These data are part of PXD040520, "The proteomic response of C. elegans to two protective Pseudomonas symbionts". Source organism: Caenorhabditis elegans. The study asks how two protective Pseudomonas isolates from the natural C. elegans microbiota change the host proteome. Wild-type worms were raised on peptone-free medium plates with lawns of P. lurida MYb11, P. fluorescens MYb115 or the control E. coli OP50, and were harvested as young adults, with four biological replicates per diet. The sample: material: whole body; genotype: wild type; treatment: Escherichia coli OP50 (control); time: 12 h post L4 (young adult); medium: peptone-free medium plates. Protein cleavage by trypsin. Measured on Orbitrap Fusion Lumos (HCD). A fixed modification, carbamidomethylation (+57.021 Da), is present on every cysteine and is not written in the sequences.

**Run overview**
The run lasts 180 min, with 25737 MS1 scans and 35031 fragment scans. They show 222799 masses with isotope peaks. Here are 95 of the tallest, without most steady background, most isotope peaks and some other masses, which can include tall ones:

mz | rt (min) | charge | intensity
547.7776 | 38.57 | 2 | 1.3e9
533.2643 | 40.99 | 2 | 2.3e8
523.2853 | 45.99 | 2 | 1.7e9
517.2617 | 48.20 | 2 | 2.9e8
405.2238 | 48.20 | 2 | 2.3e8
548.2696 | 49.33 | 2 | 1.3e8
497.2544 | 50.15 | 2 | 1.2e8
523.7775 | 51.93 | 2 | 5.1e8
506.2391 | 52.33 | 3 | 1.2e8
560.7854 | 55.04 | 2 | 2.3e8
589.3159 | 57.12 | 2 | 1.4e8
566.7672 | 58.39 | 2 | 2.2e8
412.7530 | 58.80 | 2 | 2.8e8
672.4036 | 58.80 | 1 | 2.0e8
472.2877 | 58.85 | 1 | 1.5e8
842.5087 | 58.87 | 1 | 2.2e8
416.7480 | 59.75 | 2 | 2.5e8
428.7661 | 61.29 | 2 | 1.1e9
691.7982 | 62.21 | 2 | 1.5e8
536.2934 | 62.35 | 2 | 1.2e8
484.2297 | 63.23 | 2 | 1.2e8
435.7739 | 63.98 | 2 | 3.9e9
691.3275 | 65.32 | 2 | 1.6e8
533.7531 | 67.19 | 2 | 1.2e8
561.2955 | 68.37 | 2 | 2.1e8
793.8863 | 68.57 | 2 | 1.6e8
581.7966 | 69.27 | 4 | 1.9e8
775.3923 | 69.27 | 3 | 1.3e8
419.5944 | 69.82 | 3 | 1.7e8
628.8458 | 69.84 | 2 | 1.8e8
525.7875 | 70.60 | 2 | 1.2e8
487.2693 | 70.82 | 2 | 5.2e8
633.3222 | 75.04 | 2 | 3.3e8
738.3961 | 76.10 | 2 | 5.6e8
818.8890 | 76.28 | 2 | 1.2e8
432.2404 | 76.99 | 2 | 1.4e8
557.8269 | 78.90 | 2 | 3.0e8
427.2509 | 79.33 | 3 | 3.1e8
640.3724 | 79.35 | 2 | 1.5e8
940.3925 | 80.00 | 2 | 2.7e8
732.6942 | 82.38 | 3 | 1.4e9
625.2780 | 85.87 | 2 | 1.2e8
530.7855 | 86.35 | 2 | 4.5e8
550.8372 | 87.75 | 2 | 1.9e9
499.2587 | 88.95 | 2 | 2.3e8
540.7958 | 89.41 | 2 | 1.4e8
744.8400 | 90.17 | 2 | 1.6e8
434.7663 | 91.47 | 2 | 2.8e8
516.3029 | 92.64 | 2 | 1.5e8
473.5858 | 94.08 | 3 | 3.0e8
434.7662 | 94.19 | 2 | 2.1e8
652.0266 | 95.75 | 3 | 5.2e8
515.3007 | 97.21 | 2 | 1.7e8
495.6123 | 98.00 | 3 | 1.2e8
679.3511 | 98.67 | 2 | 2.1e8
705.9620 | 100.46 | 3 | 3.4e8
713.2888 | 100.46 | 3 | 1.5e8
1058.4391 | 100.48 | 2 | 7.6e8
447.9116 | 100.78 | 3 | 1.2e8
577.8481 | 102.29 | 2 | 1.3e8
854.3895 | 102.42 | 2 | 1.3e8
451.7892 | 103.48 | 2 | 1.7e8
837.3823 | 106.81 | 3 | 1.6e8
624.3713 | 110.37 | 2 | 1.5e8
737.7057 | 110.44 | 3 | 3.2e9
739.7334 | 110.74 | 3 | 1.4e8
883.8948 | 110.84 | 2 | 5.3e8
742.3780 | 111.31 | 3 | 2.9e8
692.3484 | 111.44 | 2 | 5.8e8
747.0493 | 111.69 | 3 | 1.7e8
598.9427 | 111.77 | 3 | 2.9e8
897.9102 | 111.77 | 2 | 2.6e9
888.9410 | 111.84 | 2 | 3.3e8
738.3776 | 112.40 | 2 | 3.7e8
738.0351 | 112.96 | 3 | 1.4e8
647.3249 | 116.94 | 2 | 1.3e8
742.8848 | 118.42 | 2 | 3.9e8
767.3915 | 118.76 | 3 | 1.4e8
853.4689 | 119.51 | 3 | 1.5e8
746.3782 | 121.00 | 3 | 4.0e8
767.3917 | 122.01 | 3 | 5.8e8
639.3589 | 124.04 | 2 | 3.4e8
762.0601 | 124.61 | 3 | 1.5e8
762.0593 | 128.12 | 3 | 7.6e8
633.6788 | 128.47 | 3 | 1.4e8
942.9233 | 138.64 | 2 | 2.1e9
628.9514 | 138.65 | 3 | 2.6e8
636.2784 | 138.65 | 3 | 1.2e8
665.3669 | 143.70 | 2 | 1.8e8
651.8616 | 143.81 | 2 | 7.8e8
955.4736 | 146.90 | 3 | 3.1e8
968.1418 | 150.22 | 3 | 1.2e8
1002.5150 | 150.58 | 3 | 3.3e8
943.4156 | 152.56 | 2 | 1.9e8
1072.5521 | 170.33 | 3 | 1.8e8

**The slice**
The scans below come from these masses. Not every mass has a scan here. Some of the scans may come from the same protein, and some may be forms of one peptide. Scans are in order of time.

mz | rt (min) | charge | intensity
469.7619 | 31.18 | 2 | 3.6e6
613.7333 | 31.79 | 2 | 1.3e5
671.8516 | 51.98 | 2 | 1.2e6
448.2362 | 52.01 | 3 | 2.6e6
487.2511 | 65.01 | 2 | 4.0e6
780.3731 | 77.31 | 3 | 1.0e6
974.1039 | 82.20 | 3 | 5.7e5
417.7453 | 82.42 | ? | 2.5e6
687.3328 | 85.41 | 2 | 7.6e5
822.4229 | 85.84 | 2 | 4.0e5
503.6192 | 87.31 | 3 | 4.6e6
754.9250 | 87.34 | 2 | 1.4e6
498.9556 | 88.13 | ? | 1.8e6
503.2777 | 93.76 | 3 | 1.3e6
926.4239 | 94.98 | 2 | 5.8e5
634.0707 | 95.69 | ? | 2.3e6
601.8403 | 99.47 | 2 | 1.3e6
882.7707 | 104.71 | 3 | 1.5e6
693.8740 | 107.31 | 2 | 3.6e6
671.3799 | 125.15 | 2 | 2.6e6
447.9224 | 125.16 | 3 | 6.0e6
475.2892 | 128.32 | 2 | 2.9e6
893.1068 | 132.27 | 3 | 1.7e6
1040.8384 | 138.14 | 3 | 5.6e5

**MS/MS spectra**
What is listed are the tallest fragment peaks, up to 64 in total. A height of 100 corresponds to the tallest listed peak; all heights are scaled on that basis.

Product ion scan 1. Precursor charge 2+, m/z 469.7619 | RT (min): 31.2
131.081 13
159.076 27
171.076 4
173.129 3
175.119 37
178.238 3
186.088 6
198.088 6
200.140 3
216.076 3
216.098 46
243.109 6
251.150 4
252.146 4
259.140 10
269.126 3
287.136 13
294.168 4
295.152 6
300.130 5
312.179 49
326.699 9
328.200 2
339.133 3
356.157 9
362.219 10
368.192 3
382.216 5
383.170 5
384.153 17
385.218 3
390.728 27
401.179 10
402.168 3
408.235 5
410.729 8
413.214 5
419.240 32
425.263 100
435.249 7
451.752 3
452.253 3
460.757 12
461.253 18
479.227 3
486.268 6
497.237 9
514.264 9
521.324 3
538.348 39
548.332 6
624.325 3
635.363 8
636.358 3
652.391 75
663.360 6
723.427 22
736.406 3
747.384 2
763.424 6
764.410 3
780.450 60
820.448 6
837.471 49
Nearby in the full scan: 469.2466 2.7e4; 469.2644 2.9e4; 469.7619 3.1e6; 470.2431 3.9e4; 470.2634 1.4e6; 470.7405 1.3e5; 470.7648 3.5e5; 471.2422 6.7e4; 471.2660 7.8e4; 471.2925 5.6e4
Marked peaks: 175.119: y1; 186.088: internal NA; 198.088: b2-H2O; 216.098: b2; 251.150: internal HL; 259.140: a3; 269.126: b3-H2O; 287.136: b3; 326.699: y6 2+; 362.219: y7 2+; 410.729: y8-NH3 2+; 419.240: y8 2+; 460.757: precursor-H2O 2+; 461.253: precursor-NH3 2+; 635.363: y6-NH3; 652.391: y6; 723.427: y7; 747.384: b8-NH3; 764.410: b8; 820.448: y8-NH3; 837.471: y8
Hits:
#1 TNAAHLVGR	0.25
Protein: Proton-coupled zinc antiporter SLC30A9, mitochondrial (slc-30a9, Q3V5J4), if the peptide is right

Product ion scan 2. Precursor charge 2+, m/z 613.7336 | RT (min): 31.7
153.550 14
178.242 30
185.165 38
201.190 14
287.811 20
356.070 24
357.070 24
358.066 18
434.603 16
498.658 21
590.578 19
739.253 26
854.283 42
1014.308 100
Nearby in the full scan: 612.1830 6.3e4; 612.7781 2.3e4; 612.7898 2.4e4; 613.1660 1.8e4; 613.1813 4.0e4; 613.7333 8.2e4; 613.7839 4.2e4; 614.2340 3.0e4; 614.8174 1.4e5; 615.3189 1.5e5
Marked peaks: 185.165: a2; 498.658: y7-H2O 2+; 739.253: y5; 854.283: y6; 1014.308: y7
Hits:
#1 VLCDCDCER	0.90
Protein: Integrin beta pat-3 (pat-3, Q27874)

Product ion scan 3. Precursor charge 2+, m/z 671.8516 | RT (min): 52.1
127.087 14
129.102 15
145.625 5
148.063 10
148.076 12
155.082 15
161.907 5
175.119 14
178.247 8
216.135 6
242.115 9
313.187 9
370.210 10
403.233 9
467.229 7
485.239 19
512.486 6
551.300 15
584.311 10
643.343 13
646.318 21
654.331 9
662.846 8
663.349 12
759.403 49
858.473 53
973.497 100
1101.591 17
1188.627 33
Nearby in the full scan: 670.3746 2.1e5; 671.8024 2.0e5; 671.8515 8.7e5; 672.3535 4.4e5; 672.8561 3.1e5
Marked peaks: 127.087: a2; 155.082: b2; 175.119: y1; 216.135: internal SK; 242.115: b3; 313.187: internal PSK; 370.210: b4; 403.233: y3; 467.229: b5-H2O; 485.239: b5; 551.300: y9 2+; 584.311: b6; 643.343: y11 2+; 646.318: y5; 662.846: precursor-H2O 2+; 663.349: precursor-NH3 2+; 759.403: y6; 858.473: y7; 973.497: y8; 1101.591: y9; 1188.627: y10
Hits:
#1 GPSKDVINEVER	0.99
Protein: T-complex protein 1 subunit gamma (cct-3, Q9N4J8)

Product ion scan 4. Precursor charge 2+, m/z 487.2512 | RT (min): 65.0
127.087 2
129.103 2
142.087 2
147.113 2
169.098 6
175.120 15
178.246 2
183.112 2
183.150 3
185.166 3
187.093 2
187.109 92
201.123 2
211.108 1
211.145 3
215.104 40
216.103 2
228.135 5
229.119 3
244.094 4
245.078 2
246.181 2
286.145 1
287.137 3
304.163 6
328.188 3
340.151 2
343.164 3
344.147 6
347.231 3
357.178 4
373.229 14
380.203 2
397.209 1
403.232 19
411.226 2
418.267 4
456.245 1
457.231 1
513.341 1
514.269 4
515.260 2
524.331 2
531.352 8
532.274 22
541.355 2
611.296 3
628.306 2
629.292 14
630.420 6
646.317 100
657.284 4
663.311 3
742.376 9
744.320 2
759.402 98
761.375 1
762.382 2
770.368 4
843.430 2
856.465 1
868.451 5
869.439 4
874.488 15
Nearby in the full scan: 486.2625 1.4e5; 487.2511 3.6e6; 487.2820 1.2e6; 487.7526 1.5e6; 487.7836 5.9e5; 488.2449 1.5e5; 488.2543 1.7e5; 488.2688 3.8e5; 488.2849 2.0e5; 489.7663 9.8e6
Compared with scan 3, this peptide measures about 369.20 Da lighter. The peaks in common include that scan's y1, y3, y5 and y6. Shifted by that mass: scan 3's b6 to 215.104 (b2 here).
Marked peaks: 175.120: y1; 187.109: a2; 201.123: internal EV-CO; 211.108: internal EV-H2O; 215.104: b2; 228.135: internal IN; 229.119: internal EV; 244.094: internal NE; 287.137: y2-NH3; 304.163: y2; 328.188: b3; 343.164: internal NEV; 357.178: internal INE; 380.203: y6 2+; 403.232: y3; 456.245: internal VINE; 514.269: y4-H2O; 532.274: y4; 628.306: y5-H2O; 629.292: y5-NH3; 646.317: y5; 742.376: y6-NH3; 759.402: y6
Hits:
#1 DVINEVER	0.99
Protein: T-complex protein 1 subunit gamma (cct-3, Q9N4J8)

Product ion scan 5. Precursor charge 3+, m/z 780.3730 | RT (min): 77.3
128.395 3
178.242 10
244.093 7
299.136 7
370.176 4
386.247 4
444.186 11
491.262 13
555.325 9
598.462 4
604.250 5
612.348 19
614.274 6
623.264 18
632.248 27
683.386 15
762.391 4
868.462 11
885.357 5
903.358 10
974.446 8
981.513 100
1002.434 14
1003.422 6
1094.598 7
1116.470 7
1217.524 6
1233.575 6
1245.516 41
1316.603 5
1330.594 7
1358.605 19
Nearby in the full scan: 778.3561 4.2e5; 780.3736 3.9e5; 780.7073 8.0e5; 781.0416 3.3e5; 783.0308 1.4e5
Marked peaks: 244.093: internal NE; 299.136: internal P[Oxidation]GQ; 370.176: internal P[Oxidation]GQA; 444.186: b4; 491.262: y10 2+; 555.325: y5; 604.250: a6; 612.348: y6; 623.264: b12 2+; 632.248: b6; 683.386: y7; 868.462: y9; 885.357: b9-H2O; 903.358: b9; 974.446: a10; 981.513: y10; 1002.434: b10; 1094.598: y11; 1116.470: b11; 1217.524: a12; 1245.516: b12; 1358.605: b13
Hits:
#1 RGDDGMP[Oxidation]GTVNEIP[Oxidation]GQAGPP[Oxidation]GLR	0.70
Protein: Nematode cuticle collagen N-terminal domain-containing protein (col-120, Q9XWR2), if the peptide is right

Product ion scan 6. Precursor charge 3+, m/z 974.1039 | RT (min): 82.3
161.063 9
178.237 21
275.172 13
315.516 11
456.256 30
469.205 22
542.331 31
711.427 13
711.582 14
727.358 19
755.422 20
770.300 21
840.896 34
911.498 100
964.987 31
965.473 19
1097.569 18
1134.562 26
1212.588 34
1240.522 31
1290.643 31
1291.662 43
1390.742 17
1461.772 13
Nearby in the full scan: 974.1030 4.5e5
Marked peaks: 275.172: y3; 456.256: y10 2+; 469.205: internal P[Oxidation]GGP[Oxidation]GA; 542.331: y6; 727.358: y16 2+; 840.896: y19 2+; 911.498: y10; 1097.569: y12; 1212.588: y13; 1240.522: b14
Hits:
#1 GPAGPP[Oxidation]GDQGFDGAP[Oxidation]GGP[Oxidation]GADGEP[Oxidation]GAQGPLGAK	0.35
Protein: Nematode cuticle collagen N-terminal domain-containing protein (col-120, Q9XWR2), if the peptide is right

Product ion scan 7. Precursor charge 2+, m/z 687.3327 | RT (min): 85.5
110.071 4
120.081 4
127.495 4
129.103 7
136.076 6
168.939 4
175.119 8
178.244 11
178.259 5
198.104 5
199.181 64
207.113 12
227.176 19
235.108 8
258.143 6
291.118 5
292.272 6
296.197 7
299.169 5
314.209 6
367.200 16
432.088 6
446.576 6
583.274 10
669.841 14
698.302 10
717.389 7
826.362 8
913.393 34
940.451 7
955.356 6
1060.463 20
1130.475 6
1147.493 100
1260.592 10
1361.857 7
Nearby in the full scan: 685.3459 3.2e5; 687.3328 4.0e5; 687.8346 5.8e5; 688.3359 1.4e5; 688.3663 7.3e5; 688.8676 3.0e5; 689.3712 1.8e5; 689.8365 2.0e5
Marked peaks: 120.081: imm(F); 129.103: y1-H2O; 136.076: imm(Y); 199.181: a2; 207.113: internal SF-CO; 227.176: b2; 235.108: internal SF; 296.197: b3-H2O; 314.209: b3; 367.200: y3; 583.274: y5; 698.302: y6; 826.362: y7; 913.393: y8; 1060.463: y9; 1130.475: y10-NH3; 1147.493: y10
Hits:
#1 IISFSQDTDGYK	0.99
Protein: Elongator complex protein 1 (elpc-1, Q9N595)

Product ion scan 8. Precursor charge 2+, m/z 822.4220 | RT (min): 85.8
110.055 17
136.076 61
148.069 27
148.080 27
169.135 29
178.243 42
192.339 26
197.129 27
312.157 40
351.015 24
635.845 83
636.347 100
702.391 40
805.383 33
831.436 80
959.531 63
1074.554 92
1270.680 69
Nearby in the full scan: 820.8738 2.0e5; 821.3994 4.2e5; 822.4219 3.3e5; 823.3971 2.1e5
Marked peaks: 136.076: imm(Y); 169.135: internal PV-CO; 197.129: internal PV; 312.157: internal PVD; 635.845: y11 2+; 636.347: y11 2+ isotope; 702.391: y6; 831.436: y7; 959.531: y8; 1074.554: y9; 1270.680: y11
Hits:
#1 [Gln->pyro-Glu]-QVYPVDKETANQLR	0.90
Protein: Polypeptide N-acetylgalactosaminyltransferase 3 (gly-3, P34678)

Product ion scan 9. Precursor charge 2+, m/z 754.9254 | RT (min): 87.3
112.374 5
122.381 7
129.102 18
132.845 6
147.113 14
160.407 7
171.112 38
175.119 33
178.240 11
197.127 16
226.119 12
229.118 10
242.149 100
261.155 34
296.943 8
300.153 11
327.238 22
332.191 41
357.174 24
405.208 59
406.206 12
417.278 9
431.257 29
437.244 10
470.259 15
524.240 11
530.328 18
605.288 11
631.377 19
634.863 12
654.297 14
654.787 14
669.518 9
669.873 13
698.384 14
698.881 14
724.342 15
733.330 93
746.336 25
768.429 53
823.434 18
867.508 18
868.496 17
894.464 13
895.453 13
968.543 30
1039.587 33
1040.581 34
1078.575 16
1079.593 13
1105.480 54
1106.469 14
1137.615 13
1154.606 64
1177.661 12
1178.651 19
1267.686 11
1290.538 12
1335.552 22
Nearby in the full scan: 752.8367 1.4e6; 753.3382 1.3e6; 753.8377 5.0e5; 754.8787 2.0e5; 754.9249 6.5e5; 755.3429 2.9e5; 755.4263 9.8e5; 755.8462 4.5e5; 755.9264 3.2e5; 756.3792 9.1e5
Marked peaks: 129.102: y1-H2O; 147.113: y1; 171.112: b2; 229.118: internal LD; 242.149: b3; 261.155: y2; 300.153: internal ALD; 332.191: y3; 357.174: internal GALD; 431.257: y4; 470.259: b5; 530.328: y5; 631.377: y6; 669.873: y13 2+; 698.384: y14 2+; 698.881: y14 2+ isotope; 768.429: y7; 867.508: y8; 968.543: y9; 1039.587: y10; 1078.575: b11; 1154.606: y11; 1177.661: b12; 1267.686: y12
Hits:
#1 LGALDATVHTVVANK	0.99
Protein: Protein disulfide-isomerase A6 homolog (pdi-6, Q11067)

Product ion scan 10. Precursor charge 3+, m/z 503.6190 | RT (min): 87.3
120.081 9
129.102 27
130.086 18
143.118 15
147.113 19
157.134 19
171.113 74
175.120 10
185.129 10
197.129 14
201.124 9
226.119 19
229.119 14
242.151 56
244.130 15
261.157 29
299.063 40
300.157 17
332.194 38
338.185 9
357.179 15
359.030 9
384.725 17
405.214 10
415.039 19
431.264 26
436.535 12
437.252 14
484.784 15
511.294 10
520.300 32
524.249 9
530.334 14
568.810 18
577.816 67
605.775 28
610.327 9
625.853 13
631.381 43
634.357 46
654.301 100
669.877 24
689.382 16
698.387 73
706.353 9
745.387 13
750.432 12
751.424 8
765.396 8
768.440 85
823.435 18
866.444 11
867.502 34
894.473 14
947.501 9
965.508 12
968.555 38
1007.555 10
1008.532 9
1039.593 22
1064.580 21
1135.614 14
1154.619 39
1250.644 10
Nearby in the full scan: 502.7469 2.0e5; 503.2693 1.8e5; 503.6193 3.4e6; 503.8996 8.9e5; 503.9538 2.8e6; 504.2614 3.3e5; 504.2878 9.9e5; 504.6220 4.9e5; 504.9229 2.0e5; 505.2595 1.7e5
The same neutral mass as scan 9, at another charge and at about the same time. The peaks in common include scan 9's y6, y7, y8, y9, y10, y11, y13 2+ and y14 2+.
Marked peaks: 129.102: y1-H2O; 130.086: y1-NH3; 143.118: a2; 147.113: y1; 157.134: internal AL-CO; 171.113: b2; 185.129: internal AL; 201.124: internal TV; 229.119: internal LD; 242.151: b3; 244.130: y2-NH3; 261.157: y2; 300.157: internal ALD; 332.194: y3; 338.185: internal TVH; 357.179: internal GALD; 384.725: y7 2+; 431.264: y4; 437.252: internal VHTV; 484.784: y9 2+; 511.294: y10-H2O 2+; 520.300: y10 2+; 530.334: y5; 568.810: y11-H2O 2+; 577.816: y11 2+; 631.381: y6; 634.357: y12 2+; 669.877: y13 2+; 689.382: y14-H2O 2+; 698.387: y14 2+; 750.432: y7-H2O; 768.440: y7; 867.502: y8; 968.555: y9; 1039.593: y10; 1154.619: y11
Hits:
#1 LGALDATVHTVVANK	0.99
Protein: Protein disulfide-isomerase A6 homolog (pdi-6, Q11067)

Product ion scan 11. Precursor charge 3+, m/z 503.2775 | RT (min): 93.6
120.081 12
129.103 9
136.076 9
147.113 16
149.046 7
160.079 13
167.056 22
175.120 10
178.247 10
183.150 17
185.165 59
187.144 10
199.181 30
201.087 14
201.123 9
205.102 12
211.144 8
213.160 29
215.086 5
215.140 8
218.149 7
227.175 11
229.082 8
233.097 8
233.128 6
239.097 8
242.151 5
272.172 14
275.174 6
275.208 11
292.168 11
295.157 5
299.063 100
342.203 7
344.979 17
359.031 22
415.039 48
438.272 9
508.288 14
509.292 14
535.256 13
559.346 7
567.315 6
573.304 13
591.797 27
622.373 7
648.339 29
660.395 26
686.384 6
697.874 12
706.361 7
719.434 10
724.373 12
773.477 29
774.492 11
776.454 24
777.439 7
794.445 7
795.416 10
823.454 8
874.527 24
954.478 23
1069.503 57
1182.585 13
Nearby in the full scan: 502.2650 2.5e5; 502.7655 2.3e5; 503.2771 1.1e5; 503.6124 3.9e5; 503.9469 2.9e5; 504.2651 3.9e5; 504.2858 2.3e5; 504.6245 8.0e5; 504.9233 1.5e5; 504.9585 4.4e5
Marked peaks: 129.103: y1-H2O; 136.076: imm(Y); 147.113: y1; 185.165: a2; 213.160: b2; 275.208: y2; 342.203: internal LLD; 438.272: y3; 535.256: y8 2+; 567.315: y4; 591.797: y9 2+; 648.339: y10 2+; 697.874: y11 2+; 794.445: y6; 954.478: y7; 1069.503: y8; 1182.585: y9
Hits:
#1 IVLLDCNLEYKK	0.99
Protein: T-complex protein 1 subunit gamma (cct-3, Q9N4J8)

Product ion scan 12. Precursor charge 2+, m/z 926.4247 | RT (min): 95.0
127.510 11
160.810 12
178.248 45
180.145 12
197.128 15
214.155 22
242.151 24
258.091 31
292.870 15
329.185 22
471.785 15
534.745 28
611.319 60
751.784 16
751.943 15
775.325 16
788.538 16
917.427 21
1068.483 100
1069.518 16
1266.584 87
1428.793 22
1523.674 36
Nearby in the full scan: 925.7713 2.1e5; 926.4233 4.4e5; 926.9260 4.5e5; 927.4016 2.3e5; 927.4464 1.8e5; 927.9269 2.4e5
Marked peaks: 214.155: a2; 242.151: b2; 258.091: internal PC; 329.185: b3; 534.745: y9 2+; 611.319: y5; 917.427: precursor-H2O 2+; 1068.483: y9; 1266.584: y11; 1523.674: y13
Hits:
#1 QLSPCPTPCAEPYGFK	0.90
Protein: Integrin beta pat-3 (pat-3, Q27874)

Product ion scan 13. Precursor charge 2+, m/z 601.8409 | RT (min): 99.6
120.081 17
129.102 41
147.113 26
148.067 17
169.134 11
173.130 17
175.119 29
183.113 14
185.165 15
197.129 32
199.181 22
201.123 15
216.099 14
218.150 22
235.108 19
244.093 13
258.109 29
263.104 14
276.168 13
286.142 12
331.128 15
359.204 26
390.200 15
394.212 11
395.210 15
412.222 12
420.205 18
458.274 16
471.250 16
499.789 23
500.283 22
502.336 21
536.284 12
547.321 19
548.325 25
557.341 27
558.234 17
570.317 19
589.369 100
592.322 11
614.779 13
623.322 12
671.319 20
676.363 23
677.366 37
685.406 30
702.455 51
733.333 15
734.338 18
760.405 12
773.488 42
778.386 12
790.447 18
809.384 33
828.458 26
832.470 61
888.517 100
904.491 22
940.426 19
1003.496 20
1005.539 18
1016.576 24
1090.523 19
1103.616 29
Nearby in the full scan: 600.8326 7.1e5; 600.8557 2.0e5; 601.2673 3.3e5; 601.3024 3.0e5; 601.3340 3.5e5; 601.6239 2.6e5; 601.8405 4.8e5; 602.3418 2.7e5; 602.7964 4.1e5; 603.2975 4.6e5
Marked peaks: 175.119: y1; 276.168: y2; 331.128: internal SQD; 499.789: y9-H2O 2+; 500.283: y9-NH3 2+; 502.336: y4; 589.369: y5; 702.455: y6; 773.488: y7; 888.517: y8; 1016.576: y9; 1103.616: y10
Hits:
#1 VSQDAISILTR	0.99
Protein: Elongator complex protein 1 (elpc-1, Q9N595)

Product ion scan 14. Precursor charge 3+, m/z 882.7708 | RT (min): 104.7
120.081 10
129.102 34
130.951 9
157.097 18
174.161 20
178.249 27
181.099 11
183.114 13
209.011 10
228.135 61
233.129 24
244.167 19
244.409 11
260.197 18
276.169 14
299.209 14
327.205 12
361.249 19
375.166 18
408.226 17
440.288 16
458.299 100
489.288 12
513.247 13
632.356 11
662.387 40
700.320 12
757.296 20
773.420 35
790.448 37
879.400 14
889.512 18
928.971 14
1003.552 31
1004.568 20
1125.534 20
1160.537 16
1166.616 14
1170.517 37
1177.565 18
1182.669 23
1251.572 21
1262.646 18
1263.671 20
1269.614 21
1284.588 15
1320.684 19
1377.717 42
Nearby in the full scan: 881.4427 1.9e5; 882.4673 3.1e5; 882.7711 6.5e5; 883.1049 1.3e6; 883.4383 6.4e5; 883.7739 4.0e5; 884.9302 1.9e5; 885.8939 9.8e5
Marked peaks: 120.081: imm(F); 129.102: a2; 157.097: b2; 228.135: b3; 260.197: y2; 299.209: a4; 327.205: b4; 361.249: y3; 375.166: internal PYN; 440.288: y4-H2O; 458.299: y4; 662.387: y6; 773.420: y7-NH3; 790.448: y7; 879.400: b17 2+; 889.512: y8; 1003.552: y9; 1160.537: y21 2+; 1166.616: y10; 1170.517: b11; 1251.572: b12-H2O; 1263.671: y11; 1269.614: b12; 1320.684: y12; 1377.717: y13
Hits:
#1 VGAVDM[Oxidation]TQHQSVGGPYNVQGFPTLK	0.99
Protein: Protein disulfide-isomerase A6 homolog (pdi-6, Q11067)

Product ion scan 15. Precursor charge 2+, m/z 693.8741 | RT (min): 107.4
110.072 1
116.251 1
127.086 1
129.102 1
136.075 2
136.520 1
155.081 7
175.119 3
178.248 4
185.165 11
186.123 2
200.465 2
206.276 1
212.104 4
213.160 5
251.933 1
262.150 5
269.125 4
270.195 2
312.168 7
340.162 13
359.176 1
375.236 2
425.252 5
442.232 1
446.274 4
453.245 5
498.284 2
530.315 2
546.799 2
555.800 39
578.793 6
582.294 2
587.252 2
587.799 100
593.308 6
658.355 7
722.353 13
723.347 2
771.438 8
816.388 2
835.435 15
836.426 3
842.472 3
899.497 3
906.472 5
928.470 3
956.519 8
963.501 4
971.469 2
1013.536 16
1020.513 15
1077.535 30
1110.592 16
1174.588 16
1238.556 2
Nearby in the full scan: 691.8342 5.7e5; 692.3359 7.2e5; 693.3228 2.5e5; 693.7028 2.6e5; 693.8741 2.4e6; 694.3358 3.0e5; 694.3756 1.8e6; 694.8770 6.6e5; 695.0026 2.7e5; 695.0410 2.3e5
Marked peaks: 127.086: internal PG-CO; 155.081: internal PG; 175.119: y1; 185.165: a2; 212.104: internal PGG; 213.160: b2; 262.150: y2; 269.125: internal PGGG; 340.162: internal PGGGA; 375.236: y3; 446.274: y4; 453.245: internal PGGGAL; 555.800: y12-CH4SO 2+; 578.793: y12-H2O 2+; 587.799: y12 2+; 593.308: y5; 658.355: y6-CH4SO; 722.353: y6; 771.438: y7-CH4SO; 835.435: y7; 842.472: y8-CH4SO; 899.497: y9-CH4SO; 906.472: y8; 956.519: y10-CH4SO; 963.501: y9; 1013.536: y11-CH4SO; 1020.513: y10; 1077.535: y11; 1110.592: y12-CH4SO; 1174.588: y12
Hits:
#1 LVPGGGALEM[Oxidation]ALSR	0.99
Protein: T-complex protein 1 subunit gamma (cct-3, Q9N4J8)

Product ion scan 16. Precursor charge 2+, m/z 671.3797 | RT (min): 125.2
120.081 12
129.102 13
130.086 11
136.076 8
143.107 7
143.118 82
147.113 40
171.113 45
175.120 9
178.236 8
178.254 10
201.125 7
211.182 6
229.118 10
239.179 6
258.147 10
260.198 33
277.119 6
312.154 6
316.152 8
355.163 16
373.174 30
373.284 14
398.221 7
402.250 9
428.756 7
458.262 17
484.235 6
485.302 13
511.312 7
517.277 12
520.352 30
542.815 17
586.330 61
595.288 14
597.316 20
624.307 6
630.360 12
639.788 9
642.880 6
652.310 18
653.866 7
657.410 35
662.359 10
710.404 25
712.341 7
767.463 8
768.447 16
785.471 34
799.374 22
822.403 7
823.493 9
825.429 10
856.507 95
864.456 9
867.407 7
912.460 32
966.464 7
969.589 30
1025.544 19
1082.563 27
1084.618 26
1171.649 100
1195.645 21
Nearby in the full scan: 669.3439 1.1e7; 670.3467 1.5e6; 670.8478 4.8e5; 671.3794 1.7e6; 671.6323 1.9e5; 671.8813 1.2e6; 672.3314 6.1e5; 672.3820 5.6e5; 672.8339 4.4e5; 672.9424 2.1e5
Marked peaks: 120.081: imm(F); 129.102: y1-H2O; 130.086: y1-NH3; 143.118: a2; 147.113: y1; 171.113: b2; 201.125: internal IS; 229.118: internal DL; 258.147: b3; 260.198: y2; 316.152: internal ISD; 355.163: b4-H2O; 373.174: b4; 373.284: y3; 398.221: internal HFL; 428.756: y7 2+; 484.235: internal AQHF; 485.302: y8 2+; 520.352: y4; 542.815: y9 2+; 586.330: y10 2+; 642.880: y11 2+; 657.410: y5; 768.447: y6-NH3; 785.471: y6; 822.403: b8; 856.507: y7; 969.589: y8; 1082.563: b10; 1084.618: y9; 1171.649: y10; 1195.645: b11
Hits:
#1 GISDLAQHFLLK	0.99
Protein: T-complex protein 1 subunit gamma (cct-3, Q9N4J8)

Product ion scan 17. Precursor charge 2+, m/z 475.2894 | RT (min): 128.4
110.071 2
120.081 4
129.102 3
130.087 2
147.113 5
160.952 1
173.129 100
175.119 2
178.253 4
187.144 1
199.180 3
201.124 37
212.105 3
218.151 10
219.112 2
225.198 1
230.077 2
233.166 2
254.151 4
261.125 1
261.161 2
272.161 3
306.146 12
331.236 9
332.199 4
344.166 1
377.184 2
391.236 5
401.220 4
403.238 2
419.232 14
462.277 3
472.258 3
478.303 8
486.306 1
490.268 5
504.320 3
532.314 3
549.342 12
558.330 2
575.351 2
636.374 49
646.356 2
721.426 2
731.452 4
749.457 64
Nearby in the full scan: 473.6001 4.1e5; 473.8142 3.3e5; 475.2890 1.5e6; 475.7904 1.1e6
Marked peaks: 120.081: imm(F); 129.102: y1-H2O; 130.087: y1-NH3; 147.113: y1; 173.129: a2; 201.124: b2; 218.151: y2; 219.112: internal AF; 233.166: internal FL-CO; 254.151: internal LSA-H2O; 261.161: internal FL; 272.161: internal LSA; 306.146: internal SAF; 331.236: y3; 332.199: internal AFL; 403.238: internal AFLA; 419.232: internal LSAF; 478.303: y4; 532.314: y5-NH3; 549.342: y5; 636.374: y6; 731.452: y7-H2O; 749.457: y7
Hits:
#1 SLLSAFLAK	0.99
Protein: Protein phosphatase ppm-1.G (ppm-1.G, P49595)

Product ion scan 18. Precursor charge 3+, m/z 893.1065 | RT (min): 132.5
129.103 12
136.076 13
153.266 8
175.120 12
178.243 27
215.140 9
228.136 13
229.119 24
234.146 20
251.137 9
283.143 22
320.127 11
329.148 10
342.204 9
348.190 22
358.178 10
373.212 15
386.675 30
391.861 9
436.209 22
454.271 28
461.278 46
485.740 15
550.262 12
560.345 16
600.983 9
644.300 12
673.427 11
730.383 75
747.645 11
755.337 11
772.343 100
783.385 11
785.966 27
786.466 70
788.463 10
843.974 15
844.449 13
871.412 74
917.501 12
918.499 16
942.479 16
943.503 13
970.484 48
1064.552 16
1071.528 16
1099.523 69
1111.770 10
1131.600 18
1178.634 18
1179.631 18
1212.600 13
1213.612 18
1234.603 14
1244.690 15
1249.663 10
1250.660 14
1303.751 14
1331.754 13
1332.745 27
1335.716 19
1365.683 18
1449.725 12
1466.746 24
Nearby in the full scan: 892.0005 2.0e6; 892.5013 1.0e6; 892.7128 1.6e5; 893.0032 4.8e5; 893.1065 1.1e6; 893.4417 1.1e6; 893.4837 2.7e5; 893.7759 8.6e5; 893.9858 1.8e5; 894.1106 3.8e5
Marked peaks: 129.103: y1-H2O; 215.140: internal LT; 228.136: internal LN; 229.119: internal EV; 234.146: y2; 342.204: internal VEL; 348.190: y3; 386.675: b9 2+; 436.209: b10 2+; 461.278: y4; 485.740: b11 2+; 550.262: b12 2+; 560.345: y5; 673.427: y6; 772.343: b9; 788.463: y7; 871.412: b10; 917.501: y8; 942.479: a11; 970.484: b11; 1064.552: y9; 1071.528: a12; 1099.523: b12; 1178.634: y10; 1179.631: y10 isotope; 1212.600: b13; 1213.612: b24-H2O 2+; 1249.663: y11; 1250.660: y11 isotope
Hits:
#1 RGGGGSGNEVVELTDANFEDLVLNSK	0.99
Protein: Protein disulfide-isomerase A6 homolog (pdi-6, Q11067)

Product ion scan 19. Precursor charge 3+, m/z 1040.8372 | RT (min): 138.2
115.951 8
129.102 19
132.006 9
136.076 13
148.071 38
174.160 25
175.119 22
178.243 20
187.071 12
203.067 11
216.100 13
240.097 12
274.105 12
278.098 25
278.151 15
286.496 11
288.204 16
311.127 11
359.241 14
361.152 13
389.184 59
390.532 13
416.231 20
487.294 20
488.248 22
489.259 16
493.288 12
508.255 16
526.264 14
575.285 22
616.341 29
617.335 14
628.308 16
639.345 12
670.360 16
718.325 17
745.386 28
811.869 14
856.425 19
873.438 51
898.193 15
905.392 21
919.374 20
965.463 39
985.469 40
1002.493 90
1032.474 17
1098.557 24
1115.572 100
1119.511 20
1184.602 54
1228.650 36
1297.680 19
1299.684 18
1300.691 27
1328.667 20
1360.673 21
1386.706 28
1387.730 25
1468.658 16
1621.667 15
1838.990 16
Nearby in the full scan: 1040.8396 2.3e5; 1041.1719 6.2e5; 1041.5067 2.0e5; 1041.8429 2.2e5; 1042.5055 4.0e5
Marked peaks: 175.119: y1; 187.071: b2; 274.105: b3; 288.204: y2; 359.241: y3; 487.294: y4; 616.341: y5; 745.386: y6; 856.425: y7-NH3; 873.438: y7; 985.469: y8-NH3; 1002.493: y8; 1098.557: y9-NH3; 1115.572: y9; 1228.650: y10; 1299.684: y11; 1300.691: y11 isotope; 1386.706: y12
Hits:
#1 GESQTSLEIM[Oxidation]REEDISAILEQEEQAIR	0.99
Protein: T-complex protein 1 subunit gamma (cct-3, Q9N4J8)

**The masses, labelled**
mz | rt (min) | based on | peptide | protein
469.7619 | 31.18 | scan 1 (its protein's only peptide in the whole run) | TNAAHLVGR (only a guess) | slc-30a9, if the peptide is right (rests on one peptide)
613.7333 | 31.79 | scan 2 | VLCDCDCER | pat-3
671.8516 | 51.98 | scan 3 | GPSKDVINEVER | cct-3
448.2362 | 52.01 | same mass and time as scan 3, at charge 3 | GPSKDVINEVER | cct-3
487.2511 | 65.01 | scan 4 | DVINEVER | cct-3
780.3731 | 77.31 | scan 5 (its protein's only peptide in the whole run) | RGDDGMP[Oxidation]GTVNEIP[Oxidation]GQAGPP[Oxidation]GLR (uncertain) | col-120, if the peptide is right (rests on one peptide)
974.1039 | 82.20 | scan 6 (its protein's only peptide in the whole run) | GPAGPP[Oxidation]GDQGFDGAP[Oxidation]GGP[Oxidation]GADGEP[Oxidation]GAQGPLGAK (only a guess) | col-120, if the peptide is right (rests on one peptide)
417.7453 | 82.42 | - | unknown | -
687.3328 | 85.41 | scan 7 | IISFSQDTDGYK | elpc-1
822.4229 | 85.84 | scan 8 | [Gln->pyro-Glu]-QVYPVDKETANQLR | gly-3
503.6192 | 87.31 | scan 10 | LGALDATVHTVVANK | pdi-6
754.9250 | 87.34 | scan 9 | LGALDATVHTVVANK | pdi-6
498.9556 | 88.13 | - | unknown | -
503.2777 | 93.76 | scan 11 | IVLLDCNLEYKK | cct-3
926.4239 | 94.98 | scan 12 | QLSPCPTPCAEPYGFK | pat-3
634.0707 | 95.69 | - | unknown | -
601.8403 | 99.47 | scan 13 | VSQDAISILTR | elpc-1
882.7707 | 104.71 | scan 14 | VGAVDM[Oxidation]TQHQSVGGPYNVQGFPTLK | pdi-6
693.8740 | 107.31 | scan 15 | LVPGGGALEM[Oxidation]ALSR | cct-3
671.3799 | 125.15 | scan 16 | GISDLAQHFLLK | cct-3
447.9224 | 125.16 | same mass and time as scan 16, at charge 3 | GISDLAQHFLLK | cct-3
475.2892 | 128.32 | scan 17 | SLLSAFLAK | ppm-1.G
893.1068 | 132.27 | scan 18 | RGGGGSGNEVVELTDANFEDLVLNSK | pdi-6
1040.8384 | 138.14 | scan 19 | GESQTSLEIM[Oxidation]REEDISAILEQEEQAIR | cct-3

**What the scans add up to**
- Scans 2 and 12: 2 peptides of Integrin beta pat-3 (pat-3, Q27874). These scans cover residues 212-227 and 470-478 of its 809 residues.
- Scans 3, 4, 11, 15, 16 and 19: 6 peptides of T-complex protein 1 subunit gamma (cct-3, Q9N4J8). These scans cover residues 241-279, 298-309, 380-391 and 409-422 of its 543 residues.
- Scans 7 and 13: 2 peptides of Elongator complex protein 1 (elpc-1, Q9N595). These scans cover residues 426-437 and 562-572 of its 1211 residues.
- Scans 9, 10, 14 and 18: 3 peptides of Protein disulfide-isomerase A6 homolog (pdi-6, Q11067). These scans cover residues 77-101, 157-182 and 217-231 of its 440 residues.